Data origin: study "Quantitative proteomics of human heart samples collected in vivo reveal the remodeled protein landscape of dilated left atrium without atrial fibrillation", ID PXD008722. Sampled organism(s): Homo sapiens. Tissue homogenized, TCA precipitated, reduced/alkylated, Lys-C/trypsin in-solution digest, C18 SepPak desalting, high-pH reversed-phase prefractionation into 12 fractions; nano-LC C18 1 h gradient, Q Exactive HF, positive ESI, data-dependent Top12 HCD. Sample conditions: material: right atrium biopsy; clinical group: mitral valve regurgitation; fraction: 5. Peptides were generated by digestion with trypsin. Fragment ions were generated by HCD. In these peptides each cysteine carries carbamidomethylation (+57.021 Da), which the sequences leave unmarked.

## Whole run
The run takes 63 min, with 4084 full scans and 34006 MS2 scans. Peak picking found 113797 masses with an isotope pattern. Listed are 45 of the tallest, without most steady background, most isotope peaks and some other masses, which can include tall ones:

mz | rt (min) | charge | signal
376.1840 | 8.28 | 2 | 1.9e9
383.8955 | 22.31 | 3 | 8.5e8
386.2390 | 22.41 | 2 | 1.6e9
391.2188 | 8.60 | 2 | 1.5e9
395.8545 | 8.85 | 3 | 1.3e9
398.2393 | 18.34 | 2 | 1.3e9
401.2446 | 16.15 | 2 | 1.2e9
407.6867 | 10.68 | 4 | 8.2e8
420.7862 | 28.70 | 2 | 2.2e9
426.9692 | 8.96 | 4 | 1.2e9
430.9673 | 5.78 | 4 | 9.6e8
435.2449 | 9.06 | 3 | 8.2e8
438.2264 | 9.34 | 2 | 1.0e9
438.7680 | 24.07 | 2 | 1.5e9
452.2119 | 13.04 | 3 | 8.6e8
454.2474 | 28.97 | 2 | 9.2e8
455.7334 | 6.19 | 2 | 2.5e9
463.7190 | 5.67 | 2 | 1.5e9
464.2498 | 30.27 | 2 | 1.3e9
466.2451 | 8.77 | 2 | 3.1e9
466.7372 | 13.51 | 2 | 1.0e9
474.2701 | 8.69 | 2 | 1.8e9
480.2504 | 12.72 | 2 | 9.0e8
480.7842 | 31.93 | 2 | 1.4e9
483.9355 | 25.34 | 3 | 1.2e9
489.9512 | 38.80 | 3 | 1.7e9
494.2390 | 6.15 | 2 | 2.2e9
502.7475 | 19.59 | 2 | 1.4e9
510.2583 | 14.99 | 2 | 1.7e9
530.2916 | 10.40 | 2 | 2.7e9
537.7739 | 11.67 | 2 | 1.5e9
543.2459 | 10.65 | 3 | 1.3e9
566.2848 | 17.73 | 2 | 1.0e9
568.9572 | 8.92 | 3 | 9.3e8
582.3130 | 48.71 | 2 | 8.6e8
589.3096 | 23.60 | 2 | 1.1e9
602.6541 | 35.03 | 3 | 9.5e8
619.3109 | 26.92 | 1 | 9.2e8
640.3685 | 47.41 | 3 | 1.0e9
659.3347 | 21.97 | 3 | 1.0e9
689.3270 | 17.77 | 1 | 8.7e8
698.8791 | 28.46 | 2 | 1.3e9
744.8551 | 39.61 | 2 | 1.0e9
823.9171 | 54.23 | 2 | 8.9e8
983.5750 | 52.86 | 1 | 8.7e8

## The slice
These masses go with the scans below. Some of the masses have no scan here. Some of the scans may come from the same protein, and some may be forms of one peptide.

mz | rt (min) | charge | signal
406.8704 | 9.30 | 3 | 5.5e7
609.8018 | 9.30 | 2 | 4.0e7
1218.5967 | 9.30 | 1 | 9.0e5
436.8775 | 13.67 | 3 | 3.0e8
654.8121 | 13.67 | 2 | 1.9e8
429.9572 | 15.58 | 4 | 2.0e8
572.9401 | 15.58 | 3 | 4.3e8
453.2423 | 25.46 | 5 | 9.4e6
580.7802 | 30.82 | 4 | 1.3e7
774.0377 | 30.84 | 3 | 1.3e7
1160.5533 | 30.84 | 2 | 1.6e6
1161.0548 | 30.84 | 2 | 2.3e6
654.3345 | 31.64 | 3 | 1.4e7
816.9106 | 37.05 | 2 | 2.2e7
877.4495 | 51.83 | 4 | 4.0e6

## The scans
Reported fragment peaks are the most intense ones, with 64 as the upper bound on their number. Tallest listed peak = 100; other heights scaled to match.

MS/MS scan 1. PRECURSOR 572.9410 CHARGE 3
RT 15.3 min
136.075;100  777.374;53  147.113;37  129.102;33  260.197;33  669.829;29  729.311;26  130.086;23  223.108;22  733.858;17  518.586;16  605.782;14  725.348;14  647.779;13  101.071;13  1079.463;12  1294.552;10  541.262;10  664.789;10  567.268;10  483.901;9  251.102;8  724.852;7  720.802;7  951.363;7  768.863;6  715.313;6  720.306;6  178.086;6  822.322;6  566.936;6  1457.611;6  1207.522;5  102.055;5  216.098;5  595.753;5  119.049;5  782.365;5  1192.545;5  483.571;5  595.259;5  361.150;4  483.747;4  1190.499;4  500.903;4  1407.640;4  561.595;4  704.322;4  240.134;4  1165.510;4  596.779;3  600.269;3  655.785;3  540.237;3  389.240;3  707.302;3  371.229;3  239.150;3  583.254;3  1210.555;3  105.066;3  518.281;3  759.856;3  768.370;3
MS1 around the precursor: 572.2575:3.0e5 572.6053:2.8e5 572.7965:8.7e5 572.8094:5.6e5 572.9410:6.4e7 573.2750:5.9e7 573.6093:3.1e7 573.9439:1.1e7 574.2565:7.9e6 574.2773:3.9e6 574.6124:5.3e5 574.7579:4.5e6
What it could be:
  YSQKEDRYEEEIK, secure
Explained peaks: y1 = 147.11, y2 = 260.20, y3 = 389.24, y4 = 518.28, y7^2+ = 483.75, y8^2+ = 541.26, y9 = 1210.56, y9^2+ = 605.78, y10^2+ = 669.83, y11^2+ = 733.86, y12^2+ = 777.37, y12^3+ = 518.59, b2 = 251.10, b9^2+ = 600.27, b10^2+ = 664.79, b11 = 1457.61, b11^2+ = 729.31, y1-H2O = 129.10, y1-NH3 = 130.09, y3-H2O = 371.23, y9-H2O = 1192.55, y9-H2O^2+ = 596.78, y11-H2O^2+ = 724.85, y11-NH3^2+ = 725.35, y12-H2O^2+ = 768.37, y12-NH3^2+ = 768.86, b3-H2O = 361.15, b10-H2O^2+ = 655.79, b11-H2O^2+ = 720.31, b11-NH3^2+ = 720.80, a2 = 223.11, prec-H2O^3+ = 566.94, prec-NH3^3+ = 567.27, SQ internal = 216.10, immonium Q = 101.07, immonium E = 102.06, immonium Y = 136.08

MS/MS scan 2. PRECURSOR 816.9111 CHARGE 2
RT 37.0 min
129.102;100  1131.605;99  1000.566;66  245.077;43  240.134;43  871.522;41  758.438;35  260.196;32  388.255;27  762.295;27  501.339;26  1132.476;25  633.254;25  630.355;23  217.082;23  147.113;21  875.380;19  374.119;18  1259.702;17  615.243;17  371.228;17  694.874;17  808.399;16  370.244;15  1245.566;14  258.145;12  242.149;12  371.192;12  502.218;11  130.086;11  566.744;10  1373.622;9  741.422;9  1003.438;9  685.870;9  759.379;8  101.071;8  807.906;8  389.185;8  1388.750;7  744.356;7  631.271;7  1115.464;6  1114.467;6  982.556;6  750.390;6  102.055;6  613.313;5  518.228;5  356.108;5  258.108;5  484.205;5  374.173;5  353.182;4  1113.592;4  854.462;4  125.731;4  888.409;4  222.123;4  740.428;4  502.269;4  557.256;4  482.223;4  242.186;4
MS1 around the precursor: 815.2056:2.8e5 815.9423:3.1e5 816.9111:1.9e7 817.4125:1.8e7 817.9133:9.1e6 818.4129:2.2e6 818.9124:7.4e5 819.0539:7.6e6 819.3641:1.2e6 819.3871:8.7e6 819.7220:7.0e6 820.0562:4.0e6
What it could be:
  DEEKMELQEIQLK, uncertain
  DEEKMEIQEIQLK, uncertain
The sequence fits with Ile and with Leu.
Explained peaks (first sequence): y1 = 147.11, y2 = 260.20, y3 = 388.26, y4 = 501.34, y6 = 758.44, y7 = 871.52, y8 = 1000.57, y9 = 1131.61, y10 = 1259.70, y10^2+ = 630.36, y11 = 1388.75, y11^2+ = 694.87, b2 = 245.08, b3 = 374.12, b4 = 502.22, b5 = 633.25, b6 = 762.30, b7 = 875.38, b8 = 1003.44, b9 = 1132.48, b9^2+ = 566.74, b10 = 1245.57, b11 = 1373.62, y1-H2O = 129.10, y1-NH3 = 130.09, y2-H2O = 242.19, y3-H2O = 370.24, y3-NH3 = 371.23, y6-H2O = 740.43, y8-H2O = 982.56, y9-H2O = 1113.59, y11-H2O^2+ = 685.87, y12-H2O^2+ = 750.39, b3-H2O = 356.11, b4-H2O = 484.21, b5-H2O = 615.24, b9-H2O = 1114.47, b9-NH3 = 1115.46, a2 = 217.08, prec-H2O^2+ = 807.91, prec-NH3^2+ = 808.40, EK-H2O internal = 240.13, LQ internal = 242.15, QE internal = 258.11, EK internal = 258.15, ELQ-H2O internal = 353.18, ELQ internal = 371.19, MEL internal = 374.17, EKM internal = 389.19, KMEL internal = 502.27, EEKM internal = 518.23, immonium Q = 101.07, immonium E = 102.06

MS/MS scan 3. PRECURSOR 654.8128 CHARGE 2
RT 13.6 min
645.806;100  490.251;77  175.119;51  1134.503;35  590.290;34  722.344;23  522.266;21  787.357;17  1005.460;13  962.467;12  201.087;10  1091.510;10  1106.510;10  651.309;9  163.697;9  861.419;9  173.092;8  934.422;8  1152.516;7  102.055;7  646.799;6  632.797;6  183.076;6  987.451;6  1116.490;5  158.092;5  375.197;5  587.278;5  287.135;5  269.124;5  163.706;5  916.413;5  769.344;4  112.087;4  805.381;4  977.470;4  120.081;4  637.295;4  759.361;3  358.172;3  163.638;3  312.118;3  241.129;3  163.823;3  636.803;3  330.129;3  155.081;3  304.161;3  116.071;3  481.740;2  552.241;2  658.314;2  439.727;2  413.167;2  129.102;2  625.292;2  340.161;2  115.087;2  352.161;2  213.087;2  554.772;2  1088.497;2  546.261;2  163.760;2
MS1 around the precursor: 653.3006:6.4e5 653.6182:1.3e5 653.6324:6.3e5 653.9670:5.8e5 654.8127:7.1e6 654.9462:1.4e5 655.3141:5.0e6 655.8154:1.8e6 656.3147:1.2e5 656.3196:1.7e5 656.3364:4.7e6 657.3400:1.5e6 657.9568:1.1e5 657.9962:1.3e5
What it could be:
  EAETRAEFAER, secure
Explained peaks: y1 = 175.12, y2 = 304.16, y3 = 375.20, y4 = 522.27, y5 = 651.31, y6 = 722.34, y7^2+ = 439.73, y8^2+ = 490.25, y9^2+ = 554.77, y10^2+ = 590.29, b2 = 201.09, b3 = 330.13, b5 = 587.28, b6 = 658.31, b7 = 787.36, b8 = 934.42, b9 = 1005.46, b10 = 1134.50, y1-NH3 = 158.09, y2-NH3 = 287.14, y3-NH3 = 358.17, y7-NH3 = 861.42, y8-NH3 = 962.47, y8-NH3^2+ = 481.74, y9-NH3 = 1091.51, y9-NH3^2+ = 546.26, b2-H2O = 183.08, b3-H2O = 312.12, b4-H2O = 413.17, b7-H2O = 769.34, b8-H2O = 916.41, b9-H2O = 987.45, b10-H2O = 1116.49, a1 = 102.06, a2 = 173.09, a7 = 759.36, a9 = 977.47, a10 = 1106.51, prec-H2O^2+ = 645.81, immonium R-NH3 = 112.09, immonium F = 120.08

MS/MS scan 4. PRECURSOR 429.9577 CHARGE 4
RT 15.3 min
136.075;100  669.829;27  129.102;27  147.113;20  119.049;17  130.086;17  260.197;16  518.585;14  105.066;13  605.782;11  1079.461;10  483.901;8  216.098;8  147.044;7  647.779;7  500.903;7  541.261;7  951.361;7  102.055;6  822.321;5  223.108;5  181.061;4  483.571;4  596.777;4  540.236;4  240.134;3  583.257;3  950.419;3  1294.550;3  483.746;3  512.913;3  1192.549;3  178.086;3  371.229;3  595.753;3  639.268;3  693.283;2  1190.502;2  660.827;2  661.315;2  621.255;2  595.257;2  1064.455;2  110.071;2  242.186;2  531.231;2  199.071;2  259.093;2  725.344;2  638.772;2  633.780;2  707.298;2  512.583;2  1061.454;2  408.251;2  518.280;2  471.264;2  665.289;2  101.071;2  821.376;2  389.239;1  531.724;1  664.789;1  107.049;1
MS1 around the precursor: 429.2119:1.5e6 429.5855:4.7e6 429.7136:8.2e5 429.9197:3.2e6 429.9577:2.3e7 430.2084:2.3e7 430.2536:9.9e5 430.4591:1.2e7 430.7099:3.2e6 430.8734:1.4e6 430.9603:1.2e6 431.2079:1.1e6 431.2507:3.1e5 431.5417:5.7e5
The same neutral mass as scan 1, at another charge and at about the same time. The peaks in common include that scan's y2, y3, y4, y7^2+, y8^2+, y9^2+, y10^2+ and y12^3+.
What it could be:
  YSQKEDRYEEEIK, secure
Explained peaks: y1 = 147.11, y2 = 260.20, y3 = 389.24, y4 = 518.28, y7^2+ = 483.75, y8^2+ = 541.26, y9^2+ = 605.78, y10^2+ = 669.83, y12^3+ = 518.59, b10^2+ = 664.79, y1-H2O = 129.10, y1-NH3 = 130.09, y2-H2O = 242.19, y3-H2O = 371.23, y9-H2O = 1192.55, y9-H2O^2+ = 596.78, y10-H2O^2+ = 660.83, y10-NH3^2+ = 661.32, y11-NH3^2+ = 725.34, a2 = 223.11, SQ internal = 216.10, EE internal = 259.09, immonium Q = 101.07, immonium E = 102.06, immonium Y = 136.08, b10^2+ 13C = 665.29

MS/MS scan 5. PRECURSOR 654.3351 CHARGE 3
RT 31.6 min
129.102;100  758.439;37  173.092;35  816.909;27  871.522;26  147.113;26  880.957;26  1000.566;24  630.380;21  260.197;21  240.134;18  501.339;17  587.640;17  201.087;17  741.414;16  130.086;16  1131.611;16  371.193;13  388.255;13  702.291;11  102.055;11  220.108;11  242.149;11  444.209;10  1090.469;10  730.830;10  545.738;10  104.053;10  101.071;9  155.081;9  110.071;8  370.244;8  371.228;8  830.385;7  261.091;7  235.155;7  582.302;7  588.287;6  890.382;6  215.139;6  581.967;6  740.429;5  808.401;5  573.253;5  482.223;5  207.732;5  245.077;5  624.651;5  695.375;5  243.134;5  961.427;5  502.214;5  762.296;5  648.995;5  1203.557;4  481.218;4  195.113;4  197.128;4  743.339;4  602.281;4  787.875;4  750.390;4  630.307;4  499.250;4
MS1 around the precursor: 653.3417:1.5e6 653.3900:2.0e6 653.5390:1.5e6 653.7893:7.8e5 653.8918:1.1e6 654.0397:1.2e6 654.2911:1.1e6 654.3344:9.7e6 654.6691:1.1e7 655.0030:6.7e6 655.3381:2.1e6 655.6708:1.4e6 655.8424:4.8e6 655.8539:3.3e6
What it could be:
  DEEKMELQEIQLKEAK, uncertain
  DEEKMEIQEIQLKEAK, uncertain
The sequence fits with Ile and with Leu.
Explained peaks (first sequence): y1 = 147.11, b2 = 245.08, b4 = 502.21, b6 = 762.30, y1-H2O = 129.10, y1-NH3 = 130.09, immonium Q = 101.07, immonium E = 102.06, immonium M = 104.05

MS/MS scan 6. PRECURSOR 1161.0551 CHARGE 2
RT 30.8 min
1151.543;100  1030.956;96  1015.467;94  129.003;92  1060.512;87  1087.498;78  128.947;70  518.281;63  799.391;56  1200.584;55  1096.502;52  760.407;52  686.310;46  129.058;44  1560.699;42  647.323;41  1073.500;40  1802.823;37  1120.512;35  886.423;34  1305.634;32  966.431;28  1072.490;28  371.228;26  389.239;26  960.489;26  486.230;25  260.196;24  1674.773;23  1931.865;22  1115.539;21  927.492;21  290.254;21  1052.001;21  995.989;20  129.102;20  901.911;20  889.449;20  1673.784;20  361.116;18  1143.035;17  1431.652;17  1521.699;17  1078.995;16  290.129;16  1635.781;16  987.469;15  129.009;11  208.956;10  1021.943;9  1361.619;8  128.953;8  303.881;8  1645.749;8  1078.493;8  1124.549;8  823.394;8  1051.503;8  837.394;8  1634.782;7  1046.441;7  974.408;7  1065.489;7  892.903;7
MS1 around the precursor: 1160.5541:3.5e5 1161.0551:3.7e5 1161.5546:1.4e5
What it could be:
  AEERAELSEGKCAELEEELK selected as M+1, secure
Explained peaks: y2 = 260.20, y3 = 389.24, y4 = 518.28, y5 = 647.32, y6 = 760.41, y7 = 889.45, y8 = 960.49, y9 = 1120.51, y11 = 1305.63, y13 = 1521.70, y14 = 1634.78, y17^2+ = 995.99, y18^2+ = 1060.51, b4 = 486.23, b6 = 686.31, b7 = 799.39, b8 = 886.42, b9 = 1015.47, b10 = 1072.49, b11 = 1200.58, b13 = 1431.65, b14 = 1560.70, b15 = 1673.78, b15^2+ = 837.39, b16 = 1802.82, b16^2+ = 901.91, b17 = 1931.87, b17^2+ = 966.43, b18^2+ = 1030.96, b19^2+ = 1087.50, y1-H2O = 129.10, y3-H2O = 371.23, y17-NH3^2+ = 987.47, y18-H2O^2+ = 1051.50, y18-NH3^2+ = 1052.00, b16-H2O^2+ = 892.90, b18-H2O^2+ = 1021.94, b19-H2O^2+ = 1078.49, prec-H2O^2+ = 1151.54, CAE internal = 361.12, b10 13C = 1073.50, b19-H2O^2+ 13C = 1079.00, y14 13C = 1635.78, b15 13C = 1674.77

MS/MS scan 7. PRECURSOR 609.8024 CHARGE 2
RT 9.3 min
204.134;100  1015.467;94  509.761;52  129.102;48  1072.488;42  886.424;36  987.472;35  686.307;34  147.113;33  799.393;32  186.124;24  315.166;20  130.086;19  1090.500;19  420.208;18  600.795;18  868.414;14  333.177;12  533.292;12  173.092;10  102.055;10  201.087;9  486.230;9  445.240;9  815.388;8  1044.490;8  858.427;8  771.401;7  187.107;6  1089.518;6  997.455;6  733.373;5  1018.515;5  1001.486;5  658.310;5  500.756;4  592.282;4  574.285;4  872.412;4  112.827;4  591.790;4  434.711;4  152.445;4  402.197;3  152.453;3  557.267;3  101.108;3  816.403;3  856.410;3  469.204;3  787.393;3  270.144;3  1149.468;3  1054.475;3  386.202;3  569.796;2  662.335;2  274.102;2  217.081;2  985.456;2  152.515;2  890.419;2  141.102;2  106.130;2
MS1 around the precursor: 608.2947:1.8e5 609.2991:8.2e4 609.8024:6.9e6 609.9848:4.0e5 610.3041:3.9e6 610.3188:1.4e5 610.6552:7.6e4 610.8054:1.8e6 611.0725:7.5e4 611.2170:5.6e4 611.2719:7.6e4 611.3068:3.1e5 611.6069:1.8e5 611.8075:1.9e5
What it could be:
  AEERAELSEGK, secure
Explained peaks: y1 = 147.11, y2 = 204.13, y3 = 333.18, y4 = 420.21, y5 = 533.29, y6 = 662.34, y7 = 733.37, y8^2+ = 445.24, y9 = 1018.52, y9^2+ = 509.76, y10^2+ = 574.29, b2 = 201.09, b4 = 486.23, b5 = 557.27, b6 = 686.31, b7 = 799.39, b8 = 886.42, b9 = 1015.47, b10 = 1072.49, y1-H2O = 129.10, y1-NH3 = 130.09, y2-H2O = 186.12, y2-NH3 = 187.11, y3-H2O = 315.17, y4-H2O = 402.20, y9-NH3 = 1001.49, y9-H2O^2+ = 500.76, b4-NH3 = 469.20, b8-H2O = 868.41, b8-H2O^2+ = 434.71, b9-H2O = 997.46, b10-H2O = 1054.48, a2 = 173.09, a6 = 658.31, a7 = 771.40, a8 = 858.43, a9 = 987.47, a10 = 1044.49, prec-H2O^2+ = 600.80, SE internal = 217.08, SEG internal = 274.10, immonium K = 101.11, immonium E = 102.06

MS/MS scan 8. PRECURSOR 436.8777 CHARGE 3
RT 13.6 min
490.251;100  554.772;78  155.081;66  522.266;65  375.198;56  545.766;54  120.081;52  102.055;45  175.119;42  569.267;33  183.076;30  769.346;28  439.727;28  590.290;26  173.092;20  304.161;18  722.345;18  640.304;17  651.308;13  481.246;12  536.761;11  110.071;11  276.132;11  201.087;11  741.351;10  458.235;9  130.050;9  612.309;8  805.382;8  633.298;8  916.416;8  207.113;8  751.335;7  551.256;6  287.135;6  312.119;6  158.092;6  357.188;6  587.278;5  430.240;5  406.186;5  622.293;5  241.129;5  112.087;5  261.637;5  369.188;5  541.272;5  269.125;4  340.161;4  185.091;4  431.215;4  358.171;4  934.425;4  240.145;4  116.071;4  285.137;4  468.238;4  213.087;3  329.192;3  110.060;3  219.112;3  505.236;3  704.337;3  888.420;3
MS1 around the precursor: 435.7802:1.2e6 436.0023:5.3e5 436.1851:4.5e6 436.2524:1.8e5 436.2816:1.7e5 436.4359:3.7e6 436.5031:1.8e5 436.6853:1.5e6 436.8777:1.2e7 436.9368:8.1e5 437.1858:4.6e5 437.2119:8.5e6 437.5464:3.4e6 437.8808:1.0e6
The same neutral mass as scan 3, at another charge and at about the same time. Shared peaks include that scan's y3, y4, y5, y6, y7^2+, y8^2+, y9^2+ and y10^2+.
What it could be:
  EAETRAEFAER, secure
Explained peaks: y1 = 175.12, y2 = 304.16, y3 = 375.20, y4 = 522.27, y4^2+ = 261.64, y5 = 651.31, y6 = 722.35, y7^2+ = 439.73, y8^2+ = 490.25, y9^2+ = 554.77, y10^2+ = 590.29, b2 = 201.09, b5 = 587.28, b8 = 934.43, y1-NH3 = 158.09, y2-NH3 = 287.14, y3-H2O = 357.19, y3-NH3 = 358.17, y4-NH3 = 505.24, y5-H2O = 633.30, y6-H2O = 704.34, y7-NH3^2+ = 431.22, y8-H2O^2+ = 481.25, y9-H2O^2+ = 545.77, b2-H2O = 183.08, b3-H2O = 312.12, b5-H2O = 569.27, b5-H2O^2+ = 285.14, b6-H2O = 640.30, b7-H2O = 769.35, b8-H2O = 916.42, a1 = 102.06, a2 = 173.09, FA internal = 219.11, TRA internal = 329.19, AETR internal = 458.24, immonium R-NH3 = 112.09, immonium F = 120.08

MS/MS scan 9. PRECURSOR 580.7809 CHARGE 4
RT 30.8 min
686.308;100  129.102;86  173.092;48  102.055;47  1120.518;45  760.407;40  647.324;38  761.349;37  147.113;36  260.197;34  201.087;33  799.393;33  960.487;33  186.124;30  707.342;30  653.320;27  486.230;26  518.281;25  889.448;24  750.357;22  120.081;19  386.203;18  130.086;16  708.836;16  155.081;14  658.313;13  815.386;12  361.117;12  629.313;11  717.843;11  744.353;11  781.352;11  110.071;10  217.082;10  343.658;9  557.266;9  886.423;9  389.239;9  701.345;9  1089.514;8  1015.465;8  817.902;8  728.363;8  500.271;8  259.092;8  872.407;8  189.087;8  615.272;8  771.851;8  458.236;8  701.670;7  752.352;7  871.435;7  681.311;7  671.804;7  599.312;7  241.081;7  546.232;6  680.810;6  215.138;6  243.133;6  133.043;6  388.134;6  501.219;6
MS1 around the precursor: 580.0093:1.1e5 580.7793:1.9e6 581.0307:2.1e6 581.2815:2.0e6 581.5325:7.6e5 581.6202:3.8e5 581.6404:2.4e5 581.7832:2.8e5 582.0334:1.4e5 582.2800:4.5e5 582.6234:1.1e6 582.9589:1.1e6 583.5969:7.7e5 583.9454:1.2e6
Relative to scan 7, the neutral mass is about 1101.50 Da heavier. The peaks in common include that scan's b2, b4, b5, b6, b7, b8, b9 and y1.
What it could be:
  AEERAELSEGKCAELEEELK, secure
Explained peaks: y1 = 147.11, y2 = 260.20, y3 = 389.24, y4 = 518.28, y5 = 647.32, y6 = 760.41, y7 = 889.45, y8 = 960.49, y9 = 1120.52, y11^2+ = 653.32, y12^2+ = 717.84, y13^2+ = 761.35, y14^2+ = 817.90, y18^3+ = 707.34, y19^3+ = 750.36, b2 = 201.09, b4 = 486.23, b5 = 557.27, b6 = 686.31, b6^2+ = 343.66, b7 = 799.39, b8 = 886.42, b9 = 1015.47, b12^2+ = 680.81, y1-H2O = 129.10, y1-NH3 = 130.09, y4-H2O = 500.27, y5-H2O = 629.31, y7-H2O = 871.44, y12-H2O^2+ = 708.84, y13-H2O^2+ = 752.35, b12-H2O^2+ = 671.80, b14-H2O^2+ = 771.85, a2 = 173.09, a4 = 458.24, a6 = 658.31, GK internal = 186.12, SE-CO internal = 189.09, EL-CO internal = 215.14, SE internal = 217.08, EE-H2O internal = 241.08, EL internal = 243.13, EE internal = 259.09, CAE internal = 361.12, EEE internal = 388.13, ELEE internal = 501.22, immonium E = 102.06, immonium C(cam) = 133.04, b12^2+ 13C = 681.31

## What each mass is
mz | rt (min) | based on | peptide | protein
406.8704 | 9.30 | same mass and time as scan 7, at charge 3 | AEERAELSEGK | TPM1
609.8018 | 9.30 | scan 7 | AEERAELSEGK | TPM1
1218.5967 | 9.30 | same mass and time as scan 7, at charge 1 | AEERAELSEGK | TPM1
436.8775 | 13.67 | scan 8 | EAETRAEFAER | TPM1 (or a close relative)
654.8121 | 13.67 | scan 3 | EAETRAEFAER | TPM1 (or a close relative)
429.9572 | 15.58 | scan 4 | YSQKEDRYEEEIK | TPM1
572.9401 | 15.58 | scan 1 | YSQKEDRYEEEIK | TPM1
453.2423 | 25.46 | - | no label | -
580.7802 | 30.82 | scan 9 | AEERAELSEGKCAELEEELK | TPM1
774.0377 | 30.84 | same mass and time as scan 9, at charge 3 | AEERAELSEGKCAELEEELK | TPM1
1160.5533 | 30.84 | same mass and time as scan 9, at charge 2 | AEERAELSEGKCAELEEELK | TPM1
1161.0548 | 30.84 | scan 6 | AEERAELSEGKCAELEEELK selected as M+1 | TPM1
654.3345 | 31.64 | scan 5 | DEEKMELQEIQLKEAK (I or L uncertain) | TPM1 (or a close relative)
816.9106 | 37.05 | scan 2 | DEEKMELQEIQLK (I or L uncertain) | TPM1 (or a close relative)
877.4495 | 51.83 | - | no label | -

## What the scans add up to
- Scans 1, 2, 3, 4, 5, 6, 7, 8 and 9: 6 peptides of Tropomyosin alpha-1 chain (TPM1, P09493). These scans cover residues 137-152, 179-198, 214-226 and 234-244 of its 284 residues. 3 of the peptides could also come from a close relative.